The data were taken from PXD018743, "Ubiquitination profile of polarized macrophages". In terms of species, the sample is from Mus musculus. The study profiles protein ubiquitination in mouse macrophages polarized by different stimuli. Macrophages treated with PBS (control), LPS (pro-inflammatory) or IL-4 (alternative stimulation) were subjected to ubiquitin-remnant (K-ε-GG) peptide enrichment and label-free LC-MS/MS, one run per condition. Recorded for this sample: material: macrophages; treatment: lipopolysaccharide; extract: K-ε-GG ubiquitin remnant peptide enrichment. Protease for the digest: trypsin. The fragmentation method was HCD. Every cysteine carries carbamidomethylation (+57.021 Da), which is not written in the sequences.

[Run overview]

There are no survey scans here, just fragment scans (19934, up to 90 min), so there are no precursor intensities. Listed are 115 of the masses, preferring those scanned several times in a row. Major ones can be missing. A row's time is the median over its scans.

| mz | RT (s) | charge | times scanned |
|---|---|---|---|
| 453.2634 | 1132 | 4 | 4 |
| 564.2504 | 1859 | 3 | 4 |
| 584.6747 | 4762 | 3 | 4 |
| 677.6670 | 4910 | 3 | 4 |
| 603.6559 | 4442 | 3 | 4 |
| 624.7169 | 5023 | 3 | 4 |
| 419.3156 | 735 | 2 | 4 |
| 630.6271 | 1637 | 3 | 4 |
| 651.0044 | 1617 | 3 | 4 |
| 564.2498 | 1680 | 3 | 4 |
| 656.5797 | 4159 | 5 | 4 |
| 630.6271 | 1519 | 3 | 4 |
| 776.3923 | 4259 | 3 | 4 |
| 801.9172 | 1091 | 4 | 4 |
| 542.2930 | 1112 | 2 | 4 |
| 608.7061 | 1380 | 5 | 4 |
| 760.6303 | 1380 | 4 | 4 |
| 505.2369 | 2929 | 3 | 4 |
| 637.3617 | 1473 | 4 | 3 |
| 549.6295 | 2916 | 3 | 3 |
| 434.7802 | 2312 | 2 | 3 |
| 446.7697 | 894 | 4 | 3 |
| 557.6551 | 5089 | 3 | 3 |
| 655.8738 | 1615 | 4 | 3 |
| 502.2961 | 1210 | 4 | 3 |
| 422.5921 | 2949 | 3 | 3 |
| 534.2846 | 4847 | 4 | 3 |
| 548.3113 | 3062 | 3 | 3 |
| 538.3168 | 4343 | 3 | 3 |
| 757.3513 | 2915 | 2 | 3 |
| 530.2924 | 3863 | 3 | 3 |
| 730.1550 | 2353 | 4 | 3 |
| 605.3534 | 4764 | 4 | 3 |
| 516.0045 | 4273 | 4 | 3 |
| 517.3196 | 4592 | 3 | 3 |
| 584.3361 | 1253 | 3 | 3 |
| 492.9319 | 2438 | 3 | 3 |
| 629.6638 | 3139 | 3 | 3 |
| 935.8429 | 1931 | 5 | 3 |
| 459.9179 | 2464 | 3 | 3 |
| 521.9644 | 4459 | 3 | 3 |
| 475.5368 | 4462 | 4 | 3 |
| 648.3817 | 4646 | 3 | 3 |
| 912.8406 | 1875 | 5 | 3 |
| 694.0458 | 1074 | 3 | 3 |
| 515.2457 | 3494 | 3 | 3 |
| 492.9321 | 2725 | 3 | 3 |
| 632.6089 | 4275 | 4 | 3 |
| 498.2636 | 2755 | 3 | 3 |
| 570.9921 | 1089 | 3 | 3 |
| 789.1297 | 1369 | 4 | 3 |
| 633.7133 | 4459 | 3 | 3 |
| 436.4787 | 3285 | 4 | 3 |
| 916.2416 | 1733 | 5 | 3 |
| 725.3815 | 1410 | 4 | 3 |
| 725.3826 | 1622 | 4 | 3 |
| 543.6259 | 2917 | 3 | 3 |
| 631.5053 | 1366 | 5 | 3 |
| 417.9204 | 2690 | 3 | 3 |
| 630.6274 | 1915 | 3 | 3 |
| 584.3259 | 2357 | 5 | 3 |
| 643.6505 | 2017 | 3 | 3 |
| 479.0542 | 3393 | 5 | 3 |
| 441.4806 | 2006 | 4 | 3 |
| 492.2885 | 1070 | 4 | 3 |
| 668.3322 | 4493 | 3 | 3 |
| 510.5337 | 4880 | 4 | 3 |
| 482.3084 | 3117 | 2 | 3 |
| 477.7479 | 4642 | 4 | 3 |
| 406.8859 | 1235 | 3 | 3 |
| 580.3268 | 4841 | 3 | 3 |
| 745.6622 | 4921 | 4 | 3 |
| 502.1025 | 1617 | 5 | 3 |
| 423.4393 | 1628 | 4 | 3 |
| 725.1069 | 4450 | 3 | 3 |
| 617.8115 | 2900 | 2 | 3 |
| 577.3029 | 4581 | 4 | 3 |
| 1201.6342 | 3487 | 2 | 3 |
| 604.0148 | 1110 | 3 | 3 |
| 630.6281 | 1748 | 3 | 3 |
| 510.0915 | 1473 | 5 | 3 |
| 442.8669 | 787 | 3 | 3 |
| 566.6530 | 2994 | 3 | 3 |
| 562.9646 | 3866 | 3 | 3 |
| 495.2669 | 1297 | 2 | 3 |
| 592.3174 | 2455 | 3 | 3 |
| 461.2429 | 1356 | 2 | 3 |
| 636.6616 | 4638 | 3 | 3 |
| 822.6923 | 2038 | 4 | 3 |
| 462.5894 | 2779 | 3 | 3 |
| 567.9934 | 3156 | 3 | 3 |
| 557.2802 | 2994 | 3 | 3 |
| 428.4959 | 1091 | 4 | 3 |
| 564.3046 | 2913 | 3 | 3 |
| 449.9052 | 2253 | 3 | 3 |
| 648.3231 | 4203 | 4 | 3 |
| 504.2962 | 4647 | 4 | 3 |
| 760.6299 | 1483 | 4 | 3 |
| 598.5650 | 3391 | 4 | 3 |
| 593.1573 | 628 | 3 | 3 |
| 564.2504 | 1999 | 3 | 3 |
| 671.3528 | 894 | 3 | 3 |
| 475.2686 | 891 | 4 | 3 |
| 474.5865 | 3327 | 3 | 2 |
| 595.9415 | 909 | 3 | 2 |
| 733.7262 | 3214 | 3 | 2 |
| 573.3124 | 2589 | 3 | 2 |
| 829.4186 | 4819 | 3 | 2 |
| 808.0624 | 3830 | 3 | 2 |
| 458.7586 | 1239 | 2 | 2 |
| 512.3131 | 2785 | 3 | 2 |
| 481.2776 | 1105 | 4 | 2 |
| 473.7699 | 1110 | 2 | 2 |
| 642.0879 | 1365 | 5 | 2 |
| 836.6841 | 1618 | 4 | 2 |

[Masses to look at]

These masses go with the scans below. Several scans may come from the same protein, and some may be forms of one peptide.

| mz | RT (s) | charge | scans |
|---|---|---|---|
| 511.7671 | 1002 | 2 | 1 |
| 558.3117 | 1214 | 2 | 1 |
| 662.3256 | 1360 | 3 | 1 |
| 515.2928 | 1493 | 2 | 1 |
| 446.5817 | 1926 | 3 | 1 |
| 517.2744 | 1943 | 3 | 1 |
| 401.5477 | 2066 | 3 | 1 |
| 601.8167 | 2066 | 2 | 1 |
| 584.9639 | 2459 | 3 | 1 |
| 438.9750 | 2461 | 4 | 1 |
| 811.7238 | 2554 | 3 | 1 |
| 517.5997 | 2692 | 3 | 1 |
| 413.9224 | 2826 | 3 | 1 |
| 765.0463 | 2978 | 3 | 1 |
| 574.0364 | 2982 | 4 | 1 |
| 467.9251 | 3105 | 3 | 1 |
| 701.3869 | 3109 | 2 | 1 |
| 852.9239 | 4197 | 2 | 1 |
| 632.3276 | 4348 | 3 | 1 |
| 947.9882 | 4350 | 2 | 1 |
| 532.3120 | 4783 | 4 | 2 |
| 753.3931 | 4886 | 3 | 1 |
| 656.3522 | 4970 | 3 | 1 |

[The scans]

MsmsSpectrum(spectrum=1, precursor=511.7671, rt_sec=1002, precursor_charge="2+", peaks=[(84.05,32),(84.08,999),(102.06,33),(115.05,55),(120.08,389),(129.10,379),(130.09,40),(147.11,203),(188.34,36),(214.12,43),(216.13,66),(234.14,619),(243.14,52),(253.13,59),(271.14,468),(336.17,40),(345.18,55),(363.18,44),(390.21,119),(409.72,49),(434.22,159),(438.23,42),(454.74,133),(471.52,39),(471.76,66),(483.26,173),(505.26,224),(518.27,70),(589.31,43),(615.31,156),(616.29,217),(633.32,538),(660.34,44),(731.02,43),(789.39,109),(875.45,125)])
Possible peptides:
1. FK(gg)QAAESK, 0.99
Ion assignments:
* 84.05 = imm. E-H2O
* 84.08 = imm. K-NH3
* 102.06 = imm. E
* 120.08 = imm. F
* 129.10 = y1-H2O
* 130.09 = y1-NH3
* 147.11 = y1
* 216.13 = y2-H2O
* 234.14 = y2
* 253.13 = y5 2+
* 271.14 = int QAA
* 345.18 = y3-H2O
* 363.18 = y3
* 390.21 = b2
* 434.22 = y4
* 438.23 = y7 2+
* 505.26 = y5
* 518.27 = b3
* 589.31 = b4
* 615.31 = y6-H2O
* 616.29 = y6-NH3
* 633.32 = y6
* 660.34 = b5
* 789.39 = b6
* 875.45 = y7

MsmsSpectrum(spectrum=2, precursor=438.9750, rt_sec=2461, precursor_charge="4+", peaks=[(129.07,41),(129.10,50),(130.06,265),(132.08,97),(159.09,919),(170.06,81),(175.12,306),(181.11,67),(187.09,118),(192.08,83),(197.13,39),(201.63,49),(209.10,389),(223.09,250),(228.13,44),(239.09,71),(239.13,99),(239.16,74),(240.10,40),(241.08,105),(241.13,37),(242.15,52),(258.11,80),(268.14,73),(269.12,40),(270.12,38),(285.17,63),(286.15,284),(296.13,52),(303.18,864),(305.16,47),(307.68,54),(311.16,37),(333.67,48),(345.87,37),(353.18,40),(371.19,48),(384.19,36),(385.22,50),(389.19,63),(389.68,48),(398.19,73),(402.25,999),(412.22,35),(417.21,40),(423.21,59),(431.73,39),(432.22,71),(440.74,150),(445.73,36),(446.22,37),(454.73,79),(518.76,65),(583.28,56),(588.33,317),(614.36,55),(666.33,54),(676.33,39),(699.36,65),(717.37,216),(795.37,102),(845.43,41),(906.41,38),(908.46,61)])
Possible peptides:
1. AHSK(gg)QELQEWVQR, 0.99
Ion assignments:
* 159.09 = imm. W
* 175.12 = y1
* 181.11 = a2
* 201.63 = y3 2+
* 209.10 = b2
* 228.13 = int VQ
* 240.10 = int QE-H2O
* 242.15 = int LQ
* 258.11 = int QE
* 268.14 = a3
* 285.17 = y2-H2O
* 286.15 = y2-NH3
* 296.13 = b3
* 303.18 = y2
* 333.67 = b5 2+
* 353.18 = int QEL-H2O
* 371.19 = int QEL
* 385.22 = y3-NH3
* 389.19 = b9 3+
* 389.68 = b6-NH3 2+
* 398.19 = b6 2+
* 402.25 = y3
* 423.21 = y6 2+
* 445.73 = b7-H2O 2+
* 446.22 = b7-NH3 2+
* 454.73 = b7 2+
* 518.76 = b8 2+
* 583.28 = b9 2+
* 588.33 = y4
* 666.33 = b5
* 699.36 = y5-H2O
* 717.37 = y5
* 795.37 = b6
* 845.43 = y6
* 908.46 = b7

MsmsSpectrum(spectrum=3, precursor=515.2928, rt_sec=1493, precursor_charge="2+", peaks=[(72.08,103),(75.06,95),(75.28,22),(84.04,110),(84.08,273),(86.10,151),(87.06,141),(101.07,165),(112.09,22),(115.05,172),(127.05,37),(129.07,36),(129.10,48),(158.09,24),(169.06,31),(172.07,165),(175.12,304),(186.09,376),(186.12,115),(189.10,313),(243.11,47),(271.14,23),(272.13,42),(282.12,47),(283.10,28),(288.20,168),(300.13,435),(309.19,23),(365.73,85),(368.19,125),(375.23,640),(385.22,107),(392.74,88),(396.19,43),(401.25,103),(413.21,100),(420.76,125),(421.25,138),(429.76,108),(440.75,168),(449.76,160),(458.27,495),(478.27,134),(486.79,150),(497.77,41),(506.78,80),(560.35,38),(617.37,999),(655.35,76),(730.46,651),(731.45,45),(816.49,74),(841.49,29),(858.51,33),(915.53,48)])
Possible peptides:
1. GGGQIK(gg)SLR, 0.99
Ion assignments:
* 84.04 = imm. Q-NH3
* 86.10 = imm. L/I
* 87.06 = a2
* 101.07 = imm. Q
* 112.09 = imm. R-NH3
* 115.05 = b2
* 158.09 = y1-NH3
* 172.07 = b3
* 175.12 = y1
* 186.09 = int GQ
* 243.11 = int GGQ
* 272.13 = a4
* 282.12 = b4-H2O
* 283.10 = b4-NH3
* 288.20 = y2
* 300.13 = b4
* 309.19 = y4 2+
* 365.73 = y5 2+
* 375.23 = y3
* 385.22 = a5
* 396.19 = b5-NH3
* 413.21 = b5
* 420.76 = y6-H2O 2+
* 421.25 = y6-NH3 2+
* 429.76 = y6 2+
* 449.76 = y7-NH3 2+
* 458.27 = y7 2+
* 478.27 = y8-NH3 2+
* 486.79 = y8 2+
* 506.78 = precursor-NH3 2+
* 617.37 = y4
* 655.35 = b6
* 730.46 = y5
* 841.49 = y6-NH3
* 858.51 = y6
* 915.53 = y7

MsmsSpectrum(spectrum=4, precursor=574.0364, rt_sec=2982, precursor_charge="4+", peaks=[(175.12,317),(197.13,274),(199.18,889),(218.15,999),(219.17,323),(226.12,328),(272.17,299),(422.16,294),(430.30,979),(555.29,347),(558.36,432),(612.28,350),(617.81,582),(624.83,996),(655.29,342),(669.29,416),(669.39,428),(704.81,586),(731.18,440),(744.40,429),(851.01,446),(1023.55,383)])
Possible peptides:
1. M(ox)HK(gg)FLYEEEAAQQQLVAK, 0.90
Ion assignments:
* 218.15 = y2
* 422.16 = int YEE
* 430.30 = y4
* 558.36 = y5
* 669.29 = b9 2+
* 669.39 = y6-NH3
* 704.81 = b10 2+

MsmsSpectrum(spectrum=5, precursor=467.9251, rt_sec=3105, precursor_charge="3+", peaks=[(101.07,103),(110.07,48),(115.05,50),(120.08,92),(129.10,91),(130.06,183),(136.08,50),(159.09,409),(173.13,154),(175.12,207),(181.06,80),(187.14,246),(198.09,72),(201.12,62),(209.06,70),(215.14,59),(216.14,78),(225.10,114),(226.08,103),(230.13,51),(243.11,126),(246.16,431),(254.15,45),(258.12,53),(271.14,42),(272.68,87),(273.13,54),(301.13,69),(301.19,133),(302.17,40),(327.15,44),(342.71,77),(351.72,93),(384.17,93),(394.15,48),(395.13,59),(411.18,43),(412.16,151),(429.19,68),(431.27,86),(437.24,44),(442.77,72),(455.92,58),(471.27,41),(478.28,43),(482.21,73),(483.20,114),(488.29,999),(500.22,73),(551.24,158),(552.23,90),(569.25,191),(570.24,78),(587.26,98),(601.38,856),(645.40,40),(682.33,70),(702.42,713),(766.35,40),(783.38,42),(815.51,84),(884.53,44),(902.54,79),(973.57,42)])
Possible peptides:
1. QNWASLTLK(gg)AR, 0.99
Ion assignments:
* 101.07 = a1
* 159.09 = imm. W
* 173.13 = int SL-CO
* 175.12 = y1
* 187.14 = int LT-CO
* 201.12 = int SL
* 215.14 = int LT
* 225.10 = b2-H2O
* 226.08 = b2-NH3
* 230.13 = int WA-CO
* 243.11 = b2
* 246.16 = y2
* 258.12 = int WA
* 273.13 = int NW-CO
* 301.13 = int NW
* 301.19 = y4 2+
* 302.17 = int SLT
* 342.71 = y5-H2O 2+
* 351.72 = y5 2+
* 411.18 = b3-H2O
* 412.16 = b3-NH3
* 429.19 = b3
* 442.77 = y7-H2O 2+
* 471.27 = y3-NH3
* 478.28 = y8-H2O 2+
* 482.21 = b4-H2O
* 483.20 = b4-NH3
* 488.29 = y3
* 500.22 = b4
* 569.25 = b5-H2O
* 587.26 = b5
* 601.38 = y4
* 682.33 = b6-H2O
* 702.42 = y5
* 783.38 = b7-H2O
* 815.51 = y6
* 884.53 = y7-H2O
* 902.54 = y7

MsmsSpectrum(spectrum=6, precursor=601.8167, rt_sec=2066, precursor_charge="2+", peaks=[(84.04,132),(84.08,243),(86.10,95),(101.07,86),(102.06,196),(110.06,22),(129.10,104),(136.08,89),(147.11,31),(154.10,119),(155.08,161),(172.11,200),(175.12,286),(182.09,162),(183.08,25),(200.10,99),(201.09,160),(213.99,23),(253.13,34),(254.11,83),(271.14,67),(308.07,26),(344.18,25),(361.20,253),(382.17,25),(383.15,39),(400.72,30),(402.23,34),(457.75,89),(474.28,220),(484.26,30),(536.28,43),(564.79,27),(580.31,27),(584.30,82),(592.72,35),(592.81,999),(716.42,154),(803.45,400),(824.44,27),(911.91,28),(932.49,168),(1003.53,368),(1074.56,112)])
Possible peptides:
1. QAAESK(gg)IWR, 0.99
Ion assignments:
* 84.04 = imm. E-H2O
* 86.10 = imm. L/I
* 101.07 = a1
* 102.06 = imm. E
* 172.11 = a2
* 175.12 = y1
* 182.09 = b2-H2O
* 183.08 = b2-NH3
* 200.10 = b2
* 201.09 = int AE
* 253.13 = b3-H2O
* 254.11 = b3-NH3
* 271.14 = b3
* 344.18 = y2-NH3
* 361.20 = y2
* 382.17 = b4-H2O
* 383.15 = b4-NH3
* 402.23 = y5 2+
* 457.75 = y6-H2O 2+
* 474.28 = y3
* 592.81 = precursor-H2O 2+
* 716.42 = y4
* 803.45 = y5
* 932.49 = y6
* 1003.53 = y7
* 1074.56 = y8

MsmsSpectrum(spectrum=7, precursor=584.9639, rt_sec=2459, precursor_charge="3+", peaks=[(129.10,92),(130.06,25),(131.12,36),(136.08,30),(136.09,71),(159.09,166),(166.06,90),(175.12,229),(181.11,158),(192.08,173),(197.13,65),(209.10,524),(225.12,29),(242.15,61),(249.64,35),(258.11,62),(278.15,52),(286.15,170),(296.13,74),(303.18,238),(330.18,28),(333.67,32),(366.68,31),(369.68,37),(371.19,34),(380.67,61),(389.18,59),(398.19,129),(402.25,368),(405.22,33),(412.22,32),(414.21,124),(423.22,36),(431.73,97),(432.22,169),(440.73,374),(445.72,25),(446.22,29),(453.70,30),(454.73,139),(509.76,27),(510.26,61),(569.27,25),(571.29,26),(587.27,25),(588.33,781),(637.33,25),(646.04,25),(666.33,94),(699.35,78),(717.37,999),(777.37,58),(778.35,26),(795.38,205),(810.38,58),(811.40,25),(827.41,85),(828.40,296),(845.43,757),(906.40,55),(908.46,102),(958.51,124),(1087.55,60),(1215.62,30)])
The same neutral mass as scan 2, in a different charge state and at about the same time. Recurring here: that scan's b7 2+, y1, y2, y3, y4, y5, y6 and y6 2+.
Possible peptides:
1. AHSK(gg)QELQEWVQR, 0.99
Ion assignments:
* 159.09 = imm. W
* 175.12 = y1
* 181.11 = a2
* 209.10 = b2
* 242.15 = int LQ
* 258.11 = int QE
* 286.15 = y2-NH3
* 296.13 = b3
* 303.18 = y2
* 330.18 = int SK(gg)
* 333.67 = b5 2+
* 371.19 = int QEL
* 389.18 = b6-H2O 2+
* 398.19 = b6 2+
* 402.25 = y3
* 414.21 = y6-H2O 2+
* 423.22 = y6 2+
* 445.72 = b7-H2O 2+
* 446.22 = b7-NH3 2+
* 454.73 = b7 2+
* 509.76 = b8-H2O 2+
* 571.29 = y4-NH3
* 587.27 = int SK(gg)QE
* 588.33 = y4
* 666.33 = b5
* 699.35 = y5-H2O
* 717.37 = y5
* 777.37 = b6-H2O
* 778.35 = b6-NH3
* 795.38 = b6
* 827.41 = y6-H2O
* 828.40 = y6-NH3
* 845.43 = y6
* 908.46 = b7
* 958.51 = y7
* 1087.55 = y8
* 1215.62 = y9

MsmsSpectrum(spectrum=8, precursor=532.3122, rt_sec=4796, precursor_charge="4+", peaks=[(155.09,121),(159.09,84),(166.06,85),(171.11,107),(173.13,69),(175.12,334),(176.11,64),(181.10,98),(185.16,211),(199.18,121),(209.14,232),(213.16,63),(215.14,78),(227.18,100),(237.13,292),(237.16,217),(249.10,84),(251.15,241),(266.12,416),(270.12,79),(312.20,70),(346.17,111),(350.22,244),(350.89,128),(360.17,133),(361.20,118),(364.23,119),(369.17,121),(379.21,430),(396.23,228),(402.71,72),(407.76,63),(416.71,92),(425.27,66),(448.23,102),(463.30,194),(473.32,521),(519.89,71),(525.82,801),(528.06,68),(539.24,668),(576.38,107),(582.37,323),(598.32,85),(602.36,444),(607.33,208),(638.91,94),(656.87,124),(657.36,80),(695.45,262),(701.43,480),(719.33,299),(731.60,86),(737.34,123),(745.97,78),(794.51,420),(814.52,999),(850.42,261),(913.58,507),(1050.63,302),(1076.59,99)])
Possible peptides:
1. HQICPTLLIHVIVEGLKR, 0.99
Ion assignments:
* 171.11 = int GL
* 175.12 = y1
* 185.16 = int VI-CO
* 199.18 = int LL-CO
* 209.14 = int HV-CO
* 213.16 = int VI
* 215.14 = int TL
* 227.18 = int LL
* 237.13 = int HV
* 237.16 = y4 2+
* 249.10 = b2-NH3
* 251.15 = int IH
* 266.12 = b2
* 270.12 = b4 2+
* 350.22 = int IHV
* 350.89 = y9 3+
* 360.17 = b6-H2O 2+
* 361.20 = b3-H2O
* 364.23 = int LIH
* 369.17 = b6 2+
* 379.21 = b3
* 407.76 = y7 2+
* 416.71 = b7-H2O 2+
* 425.27 = int PTLL
* 463.30 = int LIHV
* 473.32 = y4
* 525.82 = y9 2+
* 528.06 = precursor-NH3 4+
* 539.24 = b4
* 582.37 = y10 2+
* 598.32 = b10-H2O 2+
* 602.36 = y5
* 607.33 = b10 2+
* 638.91 = y11 2+
* 656.87 = b11 2+
* 695.45 = y12 2+
* 701.43 = y6
* 719.33 = b6-H2O
* 737.34 = b6
* 745.97 = y13 2+
* 794.51 = y14 2+
* 814.52 = y7
* 850.42 = b7
* 913.58 = y8
* 1050.63 = y9
* 1076.59 = b9

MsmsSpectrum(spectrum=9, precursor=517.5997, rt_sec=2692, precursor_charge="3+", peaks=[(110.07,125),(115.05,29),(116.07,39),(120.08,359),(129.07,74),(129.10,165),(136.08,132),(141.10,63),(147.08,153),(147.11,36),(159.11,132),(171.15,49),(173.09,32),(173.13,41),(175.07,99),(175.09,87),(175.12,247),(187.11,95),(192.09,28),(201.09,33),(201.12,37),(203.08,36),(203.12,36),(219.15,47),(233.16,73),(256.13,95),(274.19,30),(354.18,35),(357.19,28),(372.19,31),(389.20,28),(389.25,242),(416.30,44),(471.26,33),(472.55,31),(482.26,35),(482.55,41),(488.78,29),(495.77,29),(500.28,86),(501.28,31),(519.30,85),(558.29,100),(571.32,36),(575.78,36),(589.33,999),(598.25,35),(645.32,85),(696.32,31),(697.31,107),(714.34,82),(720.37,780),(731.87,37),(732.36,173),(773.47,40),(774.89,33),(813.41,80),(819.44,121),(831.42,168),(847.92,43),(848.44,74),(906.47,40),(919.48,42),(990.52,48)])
Possible peptides:
1. SSK(gg)EVSVMAETIR, 0.99
Ion assignments:
* 147.08 = a2
* 159.11 = int VS-CO
* 173.09 = int AE-CO
* 175.07 = b2
* 175.09 = int MA-CO
* 175.12 = y1
* 187.11 = int VS
* 201.09 = int AE
* 203.08 = int MA
* 354.18 = int K(gg)E-H2O
* 372.19 = int K(gg)E
* 389.25 = y3
* 471.26 = int K(gg)EV
* 500.28 = y4-H2O
* 558.29 = int SK(gg)EV
* 571.32 = y5-H2O
* 589.33 = y5
* 645.32 = b5
* 714.34 = b6-H2O
* 720.37 = y6
* 732.36 = b6
* 813.41 = b7-H2O
* 819.44 = y7
* 831.42 = b7
* 906.47 = y8

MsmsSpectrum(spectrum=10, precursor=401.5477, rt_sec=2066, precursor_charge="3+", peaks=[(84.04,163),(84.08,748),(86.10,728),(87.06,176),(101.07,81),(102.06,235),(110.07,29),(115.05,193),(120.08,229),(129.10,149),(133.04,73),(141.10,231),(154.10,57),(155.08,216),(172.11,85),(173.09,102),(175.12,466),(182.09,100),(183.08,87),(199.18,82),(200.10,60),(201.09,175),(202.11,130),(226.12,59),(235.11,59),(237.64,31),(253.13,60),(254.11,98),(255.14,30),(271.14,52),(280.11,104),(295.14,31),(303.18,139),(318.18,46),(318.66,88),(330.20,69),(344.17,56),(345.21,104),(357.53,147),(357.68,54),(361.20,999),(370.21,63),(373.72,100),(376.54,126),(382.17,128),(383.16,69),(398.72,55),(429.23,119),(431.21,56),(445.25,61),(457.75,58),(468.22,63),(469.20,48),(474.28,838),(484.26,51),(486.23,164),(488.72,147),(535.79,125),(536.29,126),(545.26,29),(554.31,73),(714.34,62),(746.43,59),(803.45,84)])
Same neutral mass as scan 6, at another charge and at about the same time. The peaks in common include scan 6's b2, b3, y1, y2, y3 and y5.
Possible peptides:
1. QAAESK(gg)IWR, 0.99
Ion assignments:
* 84.04 = imm. E-H2O
* 86.10 = imm. L/I
* 101.07 = a1
* 102.06 = imm. E
* 172.11 = a2
* 173.09 = int AE-CO
* 175.12 = y1
* 182.09 = b2-H2O
* 183.08 = b2-NH3
* 200.10 = b2
* 201.09 = int AE
* 237.64 = y3 2+
* 253.13 = b3-H2O
* 254.11 = b3-NH3
* 271.14 = b3
* 344.17 = y2-NH3
* 361.20 = y2
* 382.17 = b4-H2O
* 383.16 = b4-NH3
* 457.75 = y6-H2O 2+
* 469.20 = b5-H2O
* 474.28 = y3
* 803.45 = y5

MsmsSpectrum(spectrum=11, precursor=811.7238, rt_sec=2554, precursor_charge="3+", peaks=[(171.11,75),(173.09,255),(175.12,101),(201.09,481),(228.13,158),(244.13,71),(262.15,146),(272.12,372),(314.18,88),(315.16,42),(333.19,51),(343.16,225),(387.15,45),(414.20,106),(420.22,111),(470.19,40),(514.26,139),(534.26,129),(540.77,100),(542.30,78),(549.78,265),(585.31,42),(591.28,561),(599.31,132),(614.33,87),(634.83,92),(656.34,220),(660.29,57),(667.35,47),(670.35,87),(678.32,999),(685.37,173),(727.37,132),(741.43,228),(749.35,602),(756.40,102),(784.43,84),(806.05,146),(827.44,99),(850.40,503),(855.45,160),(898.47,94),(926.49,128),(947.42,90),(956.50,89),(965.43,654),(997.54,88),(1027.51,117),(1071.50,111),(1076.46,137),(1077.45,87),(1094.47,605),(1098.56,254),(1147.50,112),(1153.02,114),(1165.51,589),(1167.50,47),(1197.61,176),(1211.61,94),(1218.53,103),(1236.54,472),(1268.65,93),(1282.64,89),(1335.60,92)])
Possible peptides:
1. AEAAAK(gg)AQTAAVAAEDTASGNSASR, 0.99
Ion assignments:
* 171.11 = int AV
* 173.09 = a2
* 175.12 = y1
* 201.09 = b2
* 244.13 = a3
* 262.15 = y2
* 272.12 = b3
* 314.18 = int AK(gg)
* 315.16 = a4
* 333.19 = y3
* 343.16 = b4
* 387.15 = int AAED
* 414.20 = b5
* 420.22 = y4
* 514.26 = b10 2+
* 534.26 = y5
* 540.77 = b11-H2O 2+
* 549.78 = b11 2+
* 591.28 = y6
* 599.31 = b12 2+
* 634.83 = b13 2+
* 656.34 = b6
* 670.35 = b14 2+
* 678.32 = y7
* 727.37 = b7
* 749.35 = y8
* 806.05 = precursor-NH3 3+
* 850.40 = y9
* 947.42 = y10-H2O
* 965.43 = y10
* 1027.51 = b10
* 1076.46 = y11-H2O
* 1077.45 = y11-NH3
* 1094.47 = y11
* 1098.56 = b11
* 1147.50 = y12-H2O
* 1165.51 = y12
* 1197.61 = b12
* 1218.53 = y13-H2O
* 1236.54 = y13
* 1268.65 = b13
* 1335.60 = y14

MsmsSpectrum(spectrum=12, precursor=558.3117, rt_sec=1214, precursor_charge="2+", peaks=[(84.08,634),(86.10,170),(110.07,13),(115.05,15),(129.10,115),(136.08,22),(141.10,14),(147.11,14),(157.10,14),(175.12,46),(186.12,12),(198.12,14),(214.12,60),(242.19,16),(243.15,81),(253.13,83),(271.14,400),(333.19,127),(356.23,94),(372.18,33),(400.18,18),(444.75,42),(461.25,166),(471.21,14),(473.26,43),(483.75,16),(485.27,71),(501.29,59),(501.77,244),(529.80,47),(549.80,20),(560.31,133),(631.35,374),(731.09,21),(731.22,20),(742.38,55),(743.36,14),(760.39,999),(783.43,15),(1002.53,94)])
Possible peptides:
1. LK(gg)EAVQGTR, 0.99
Ion assignments:
* 86.10 = imm. L/I
* 175.12 = y1
* 333.19 = y3
* 356.23 = b2
* 372.18 = y7-NH3 2+
* 461.25 = y4
* 485.27 = b3
* 501.77 = y8 2+
* 549.80 = precursor-NH3 2+
* 560.31 = y5
* 631.35 = y6
* 742.38 = y7-H2O
* 743.36 = y7-NH3
* 760.39 = y7
* 783.43 = b6
* 1002.53 = y8

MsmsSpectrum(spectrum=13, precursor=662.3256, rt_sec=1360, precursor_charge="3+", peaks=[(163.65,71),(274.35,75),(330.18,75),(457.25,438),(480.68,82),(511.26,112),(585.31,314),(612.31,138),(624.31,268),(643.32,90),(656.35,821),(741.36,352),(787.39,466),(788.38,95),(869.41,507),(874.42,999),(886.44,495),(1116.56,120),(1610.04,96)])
Possible peptides:
1. ARGPETEQK(gg)SMAQGPQR, 0.99
Ion assignments:
* 330.18 = int K(gg)S
* 457.25 = y4
* 511.26 = b5
* 585.31 = y5
* 612.31 = b6
* 656.35 = y6
* 741.36 = b7
* 787.39 = y7
* 869.41 = b8
* 874.42 = y8
* 1116.56 = y9

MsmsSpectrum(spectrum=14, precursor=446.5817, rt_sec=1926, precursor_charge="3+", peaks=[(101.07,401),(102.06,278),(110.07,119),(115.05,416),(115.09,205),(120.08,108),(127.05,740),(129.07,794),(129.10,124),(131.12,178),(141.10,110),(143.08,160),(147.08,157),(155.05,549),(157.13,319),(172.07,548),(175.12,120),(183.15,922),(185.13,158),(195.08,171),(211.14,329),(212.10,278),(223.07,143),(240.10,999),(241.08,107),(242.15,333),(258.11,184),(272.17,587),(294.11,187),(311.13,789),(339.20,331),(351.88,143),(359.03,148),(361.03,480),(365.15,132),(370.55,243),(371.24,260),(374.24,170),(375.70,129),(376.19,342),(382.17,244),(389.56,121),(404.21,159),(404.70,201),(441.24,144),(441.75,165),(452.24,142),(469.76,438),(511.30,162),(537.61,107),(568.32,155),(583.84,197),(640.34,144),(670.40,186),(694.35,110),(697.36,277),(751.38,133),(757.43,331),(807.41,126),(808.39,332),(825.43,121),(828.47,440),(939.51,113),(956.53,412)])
Possible peptides:
1. GNPIQASGK(gg)VPR, 0.99
Ion assignments:
* 101.07 = imm. Q
* 155.05 = b2-NH3
* 172.07 = b2
* 175.12 = y1
* 272.17 = y2
* 339.20 = int PIQ
* 371.24 = y3
* 389.56 = y10 3+
* 469.76 = y8-H2O 2+
* 583.84 = y10 2+
* 670.40 = y5
* 757.43 = y6
* 828.47 = y7
* 956.53 = y8

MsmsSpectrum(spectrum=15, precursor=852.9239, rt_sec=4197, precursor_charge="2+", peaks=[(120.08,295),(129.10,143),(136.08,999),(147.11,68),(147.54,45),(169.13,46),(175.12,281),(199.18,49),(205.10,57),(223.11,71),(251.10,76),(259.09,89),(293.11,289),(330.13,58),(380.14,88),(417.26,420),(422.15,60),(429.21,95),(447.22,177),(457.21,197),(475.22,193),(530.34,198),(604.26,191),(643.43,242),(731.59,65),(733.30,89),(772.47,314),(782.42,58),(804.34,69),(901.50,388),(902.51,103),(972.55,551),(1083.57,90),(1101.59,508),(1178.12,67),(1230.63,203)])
Possible peptides:
1. (pyro)-QLSYEEAEELIK(gg)R, 0.99
Ion assignments:
* 136.08 = imm. Y
* 175.12 = y1
* 223.11 = int SY-CO
* 251.10 = int SY
* 259.09 = int EE
* 293.11 = int YE
* 330.13 = int EEA
* 380.14 = int SYE
* 417.26 = y2
* 447.22 = a4
* 457.21 = b4-H2O
* 475.22 = b4
* 530.34 = y3
* 604.26 = b5
* 643.43 = y4
* 733.30 = b6
* 772.47 = y5
* 804.34 = b7
* 972.55 = y7
* 1083.57 = y8-H2O
* 1101.59 = y8
* 1230.63 = y9

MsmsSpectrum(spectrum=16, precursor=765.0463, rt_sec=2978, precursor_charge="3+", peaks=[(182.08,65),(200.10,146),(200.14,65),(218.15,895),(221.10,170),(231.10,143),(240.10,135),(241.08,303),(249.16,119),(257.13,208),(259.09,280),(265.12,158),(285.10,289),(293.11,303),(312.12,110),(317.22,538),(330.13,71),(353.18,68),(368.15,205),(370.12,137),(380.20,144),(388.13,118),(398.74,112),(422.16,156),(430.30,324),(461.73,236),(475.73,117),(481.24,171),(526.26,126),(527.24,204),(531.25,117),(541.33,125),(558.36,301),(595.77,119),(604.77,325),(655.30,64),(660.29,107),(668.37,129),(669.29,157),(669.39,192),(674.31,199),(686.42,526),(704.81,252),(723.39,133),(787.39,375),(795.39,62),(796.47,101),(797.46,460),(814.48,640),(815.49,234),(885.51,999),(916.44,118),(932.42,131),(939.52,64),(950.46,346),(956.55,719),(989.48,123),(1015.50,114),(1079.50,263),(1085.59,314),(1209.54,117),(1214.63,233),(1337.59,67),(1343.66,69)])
Same neutral mass as scan 4, in a different charge state and at about the same time. Recurring here: scan 4's b9 2+, b10 2+, y2, y4 and y5.
Possible peptides:
1. M(ox)HK(gg)FLYEEEAAQQQLVAK, 0.99
Ion assignments:
* 200.10 = int AQ
* 200.14 = y2-H2O
* 218.15 = y2
* 221.10 = b2-CH4SO
* 231.10 = int EE-CO
* 241.08 = int EE-H2O
* 257.13 = int QQ
* 259.09 = int EE
* 265.12 = int YE-CO
* 285.10 = b2
* 293.11 = int YE
* 312.12 = int EEA-H2O
* 317.22 = y3
* 330.13 = int EEA
* 370.12 = int EEE-H2O
* 380.20 = int HK(gg)
* 388.13 = int EEE
* 422.16 = int YEE
* 430.30 = y4
* 475.73 = b6 2+
* 527.24 = b3
* 531.25 = b7-H2O 2+
* 541.33 = y5-NH3
* 558.36 = y5
* 595.77 = b8-H2O 2+
* 604.77 = b8 2+
* 660.29 = b9-H2O 2+
* 669.29 = b9 2+
* 669.39 = y6-NH3
* 674.31 = b4
* 686.42 = y6
* 704.81 = b10 2+
* 723.39 = b5-CH4SO
* 787.39 = b5
* 797.46 = y7-NH3
* 814.48 = y7
* 885.51 = y8
* 932.42 = b14 2+
* 939.52 = y9-NH3
* 950.46 = b6
* 956.55 = y9
* 1015.50 = b7-CH4SO
* 1079.50 = b7
* 1085.59 = y10
* 1214.63 = y11
* 1337.59 = b9
* 1343.66 = y12

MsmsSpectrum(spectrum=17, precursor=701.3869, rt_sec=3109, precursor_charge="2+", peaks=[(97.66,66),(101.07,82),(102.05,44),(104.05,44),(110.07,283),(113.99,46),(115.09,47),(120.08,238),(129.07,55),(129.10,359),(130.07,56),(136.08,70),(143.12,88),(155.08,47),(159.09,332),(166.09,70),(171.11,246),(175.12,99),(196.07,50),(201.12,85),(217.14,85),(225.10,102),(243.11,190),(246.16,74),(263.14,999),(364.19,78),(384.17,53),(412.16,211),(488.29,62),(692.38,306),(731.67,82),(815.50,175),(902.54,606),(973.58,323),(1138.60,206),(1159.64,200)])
Same neutral mass as scan 5, at another charge and at about the same time. Recurring here: scan 5's b2, y1, y2, y3, y6 and y7.
Possible peptides:
1. QNWASLTLK(gg)AR, 0.90
Ion assignments:
* 101.07 = a1
* 159.09 = imm. W
* 175.12 = y1
* 201.12 = int SL
* 225.10 = b2-H2O
* 243.11 = b2
* 246.16 = y2
* 412.16 = b3-NH3
* 488.29 = y3
* 692.38 = precursor-H2O 2+
* 815.50 = y6
* 902.54 = y7
* 973.58 = y8
* 1138.60 = b9-H2O
* 1159.64 = y9

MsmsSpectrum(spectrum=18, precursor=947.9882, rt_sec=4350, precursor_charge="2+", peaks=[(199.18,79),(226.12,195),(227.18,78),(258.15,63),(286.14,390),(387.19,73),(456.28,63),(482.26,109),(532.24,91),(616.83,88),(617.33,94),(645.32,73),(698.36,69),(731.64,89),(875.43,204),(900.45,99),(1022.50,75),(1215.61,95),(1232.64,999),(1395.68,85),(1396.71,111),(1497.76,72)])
Possible peptides:
1. GDLLTYPLFGENK(gg)WK, 0.85
2. something unlisted, 0.15
Ion assignments:
* 258.15 = a3
* 286.14 = b3
* 482.26 = b5-H2O
* 616.83 = y9 2+
* 617.33 = y9 2+ iso1
* 645.32 = b6-H2O
* 698.36 = y10 2+
* 875.43 = y6
* 1022.50 = y7
* 1215.61 = y9-NH3
* 1232.64 = y9
* 1395.68 = y10

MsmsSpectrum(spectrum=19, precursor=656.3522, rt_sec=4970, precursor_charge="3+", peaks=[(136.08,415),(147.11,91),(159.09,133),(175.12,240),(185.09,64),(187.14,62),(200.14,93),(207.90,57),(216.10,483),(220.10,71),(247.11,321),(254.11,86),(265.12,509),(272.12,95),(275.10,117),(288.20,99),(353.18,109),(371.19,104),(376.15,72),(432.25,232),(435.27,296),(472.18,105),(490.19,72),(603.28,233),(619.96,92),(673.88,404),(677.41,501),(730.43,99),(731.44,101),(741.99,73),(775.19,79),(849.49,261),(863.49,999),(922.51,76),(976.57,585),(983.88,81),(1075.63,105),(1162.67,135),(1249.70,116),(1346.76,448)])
Possible peptides:
1. EYTNLPSSVLWK(gg)FLR, 0.99
Ion assignments:
* 136.08 = imm. Y
* 159.09 = imm. W
* 175.12 = y1
* 185.09 = int PS
* 216.10 = int TN
* 254.11 = int PSS-H2O
* 265.12 = a2
* 272.12 = int PSS
* 275.10 = b2-H2O
* 288.20 = y2
* 371.19 = int PSSV
* 376.15 = b3-H2O
* 432.25 = y5 2+
* 435.27 = y3
* 490.19 = b4-H2O
* 603.28 = b5-H2O
* 673.88 = y10 2+
* 677.41 = y4
* 730.43 = y11 2+
* 863.49 = y5
* 976.57 = y6
* 1075.63 = y7
* 1162.67 = y8
* 1249.70 = y9
* 1346.76 = y10

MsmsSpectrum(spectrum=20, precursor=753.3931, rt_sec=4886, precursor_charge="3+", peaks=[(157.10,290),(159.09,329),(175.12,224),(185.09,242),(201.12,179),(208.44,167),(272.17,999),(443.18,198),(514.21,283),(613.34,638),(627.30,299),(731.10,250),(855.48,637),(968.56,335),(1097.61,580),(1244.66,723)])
Possible peptides:
1. SPEEALVWTFELK(gg)NNLPR isolated at M+1, 0.99
Ion assignments:
* 157.10 = a2
* 159.09 = imm. W
* 175.12 = y1
* 185.09 = b2
* 272.17 = y2
* 443.18 = b4
* 514.21 = b5
* 613.34 = y5
* 627.30 = b6
* 855.48 = y6
* 968.56 = y7
* 1097.61 = y8

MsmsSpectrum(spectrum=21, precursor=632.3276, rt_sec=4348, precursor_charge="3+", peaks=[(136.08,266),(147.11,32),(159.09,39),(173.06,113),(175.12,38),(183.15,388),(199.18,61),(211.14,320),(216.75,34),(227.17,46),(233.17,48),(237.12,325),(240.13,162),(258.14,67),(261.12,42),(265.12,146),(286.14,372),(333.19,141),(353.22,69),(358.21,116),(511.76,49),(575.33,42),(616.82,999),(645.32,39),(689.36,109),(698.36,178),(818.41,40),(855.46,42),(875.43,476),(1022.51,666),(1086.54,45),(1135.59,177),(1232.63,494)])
The same neutral mass as scan 18, in a different charge state and at about the same time. Recurring here: that scan's b3, y6, y7, y9, y9 2+ and y10 2+.
Possible peptides:
1. GDLLTYPLFGENK(gg)WK, 0.99
Ion assignments:
* 136.08 = imm. Y
* 147.11 = y1
* 159.09 = imm. W
* 173.06 = b2
* 183.15 = int PL-CO
* 199.18 = int LL-CO
* 211.14 = int PL
* 227.17 = int LL
* 237.12 = int TY-CO
* 258.14 = a3
* 261.12 = int YP
* 265.12 = int TY
* 286.14 = b3
* 333.19 = y2
* 358.21 = int PLF
* 511.76 = y7 2+
* 575.33 = y3
* 616.82 = y9 2+
* 645.32 = b6-H2O
* 689.36 = y4
* 698.36 = y10 2+
* 818.41 = y5
* 855.46 = b8-H2O
* 875.43 = y6
* 1022.51 = y7
* 1135.59 = y8
* 1232.63 = y9

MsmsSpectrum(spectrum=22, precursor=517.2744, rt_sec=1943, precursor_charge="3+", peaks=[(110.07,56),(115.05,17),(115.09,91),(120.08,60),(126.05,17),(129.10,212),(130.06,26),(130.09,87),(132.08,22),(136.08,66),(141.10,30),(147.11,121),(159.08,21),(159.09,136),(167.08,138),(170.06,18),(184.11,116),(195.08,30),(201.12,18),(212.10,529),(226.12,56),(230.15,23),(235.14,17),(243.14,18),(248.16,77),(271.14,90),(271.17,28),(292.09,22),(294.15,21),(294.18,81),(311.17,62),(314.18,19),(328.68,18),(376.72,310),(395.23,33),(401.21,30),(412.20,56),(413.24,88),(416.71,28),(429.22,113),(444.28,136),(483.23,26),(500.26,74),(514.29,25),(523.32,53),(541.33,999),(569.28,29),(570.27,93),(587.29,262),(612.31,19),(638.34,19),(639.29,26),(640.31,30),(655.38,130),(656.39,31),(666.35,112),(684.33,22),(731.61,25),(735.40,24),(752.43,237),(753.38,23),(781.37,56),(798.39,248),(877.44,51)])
Possible peptides:
1. WK(gg)ASPNPNPPVTK, 0.99
Ion assignments:
* 129.10 = y1-H2O
* 130.09 = y1-NH3
* 147.11 = y1
* 159.09 = imm. W
* 184.11 = int PN-CO
* 201.12 = int VT
* 212.10 = int PN
* 230.15 = y2-H2O
* 248.16 = y2
* 271.17 = y5 2+
* 294.15 = b4 2+
* 294.18 = int PPV
* 314.18 = int K(gg)A
* 376.72 = y7 2+
* 395.23 = int PPVT
* 401.21 = int K(gg)AS
* 412.20 = b2-NH3
* 429.22 = b2
* 444.28 = y4
* 483.23 = b3-NH3
* 500.26 = b3
* 523.32 = y5-H2O
* 541.33 = y5
* 569.28 = b4-H2O
* 570.27 = b4-NH3
* 587.29 = b4
* 638.34 = y6-NH3
* 655.38 = y6
* 735.40 = y7-NH3
* 752.43 = y7
* 781.37 = b6-NH3
* 798.39 = b6

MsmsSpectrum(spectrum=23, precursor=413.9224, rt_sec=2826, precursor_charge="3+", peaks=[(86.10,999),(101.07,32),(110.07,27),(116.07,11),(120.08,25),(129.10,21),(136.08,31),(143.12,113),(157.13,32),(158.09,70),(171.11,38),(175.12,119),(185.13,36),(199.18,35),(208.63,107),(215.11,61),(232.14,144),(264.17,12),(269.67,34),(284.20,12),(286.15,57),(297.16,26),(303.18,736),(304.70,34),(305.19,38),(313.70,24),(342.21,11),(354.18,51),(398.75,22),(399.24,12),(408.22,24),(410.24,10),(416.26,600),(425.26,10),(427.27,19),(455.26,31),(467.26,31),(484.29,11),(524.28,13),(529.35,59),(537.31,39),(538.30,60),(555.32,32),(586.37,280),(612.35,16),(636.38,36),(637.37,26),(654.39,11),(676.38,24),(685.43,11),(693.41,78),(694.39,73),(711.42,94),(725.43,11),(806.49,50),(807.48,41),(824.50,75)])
Possible peptides:
1. QK(gg)LAVGLIAGR, 0.99
Ion assignments:
* 86.10 = imm. L/I
* 101.07 = a1
* 143.12 = int AV-CO
* 157.13 = int LA-CO
* 158.09 = y1-NH3
* 171.11 = int AV
* 175.12 = y1
* 185.13 = int LA
* 208.63 = y4 2+
* 215.11 = y2-NH3
* 232.14 = y2
* 284.20 = int LAV
* 286.15 = y3-NH3
* 303.18 = y3
* 354.18 = b2-NH3
* 399.24 = y4-NH3
* 416.26 = y4
* 427.27 = int K(gg)LA
* 467.26 = b3-NH3
* 484.29 = b3
* 529.35 = y5
* 537.31 = b4-H2O
* 538.30 = b4-NH3
* 555.32 = b4
* 586.37 = y6
* 636.38 = b5-H2O
* 637.37 = b5-NH3
* 654.39 = b5
* 685.43 = y7
* 693.41 = b6-H2O
* 694.39 = b6-NH3
* 711.42 = b6
* 806.49 = b7-H2O
* 807.48 = b7-NH3
* 824.50 = b7

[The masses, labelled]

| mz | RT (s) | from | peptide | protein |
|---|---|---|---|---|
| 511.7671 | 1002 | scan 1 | FK(gg)QAAESK | Helz2 |
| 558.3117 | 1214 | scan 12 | LK(gg)EAVQGTR | Helz2 |
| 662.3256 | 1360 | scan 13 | ARGPETEQK(gg)SMAQGPQR | Helz2 |
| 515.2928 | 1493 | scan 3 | GGGQIK(gg)SLR | Helz2 |
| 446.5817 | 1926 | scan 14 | GNPIQASGK(gg)VPR | Helz2 |
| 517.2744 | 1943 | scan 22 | WK(gg)ASPNPNPPVTK | Helz2 |
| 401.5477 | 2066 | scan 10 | QAAESK(gg)IWR | Helz2 |
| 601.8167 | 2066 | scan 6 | QAAESK(gg)IWR | Helz2 |
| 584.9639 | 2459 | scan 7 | AHSK(gg)QELQEWVQR | Helz2 |
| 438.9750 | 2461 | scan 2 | AHSK(gg)QELQEWVQR | Helz2 |
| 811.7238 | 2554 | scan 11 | AEAAAK(gg)AQTAAVAAEDTASGNSASR | Helz2 |
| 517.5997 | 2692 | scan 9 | SSK(gg)EVSVMAETIR | Helz2 |
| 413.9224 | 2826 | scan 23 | QK(gg)LAVGLIAGR | Helz2 |
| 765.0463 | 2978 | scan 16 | M(ox)HK(gg)FLYEEEAAQQQLVAK | Helz2 |
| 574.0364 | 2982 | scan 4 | M(ox)HK(gg)FLYEEEAAQQQLVAK | Helz2 |
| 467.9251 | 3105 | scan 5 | QNWASLTLK(gg)AR | Helz2 |
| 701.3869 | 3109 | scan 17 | QNWASLTLK(gg)AR | Helz2 |
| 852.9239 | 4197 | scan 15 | (pyro)-QLSYEEAEELIK(gg)R | Helz2 |
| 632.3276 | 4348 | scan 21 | GDLLTYPLFGENK(gg)WK | Helz2 |
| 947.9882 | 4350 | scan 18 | GDLLTYPLFGENK(gg)WK | Helz2 |
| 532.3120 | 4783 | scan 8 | HQICPTLLIHVIVEGLKR | Helz2 |
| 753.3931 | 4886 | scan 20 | SPEEALVWTFELK(gg)NNLPR isolated at M+1 | Helz2 |
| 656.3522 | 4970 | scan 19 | EYTNLPSSVLWK(gg)FLR | Helz2 |

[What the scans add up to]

- Scans 1, 2, 3, 4, 5, 6, 7, 8, 9, 10, 11, 12, 13, 14, 15, 16, 17, 18, 19, 20, 21, 22 and 23: 18 peptides of 3'-5' exoribonuclease HELZ2 (Helz2, E9QAM5). These scans cover residues 64-74, 112-129, 132-140, 187-204, 261-286, 353-365, 395-407, 592-609, 765-775, 1008-1019, 1205-1230, 1246-1270, 1339-1353, 1669-1677 and 1688-1700 of its 2947 residues.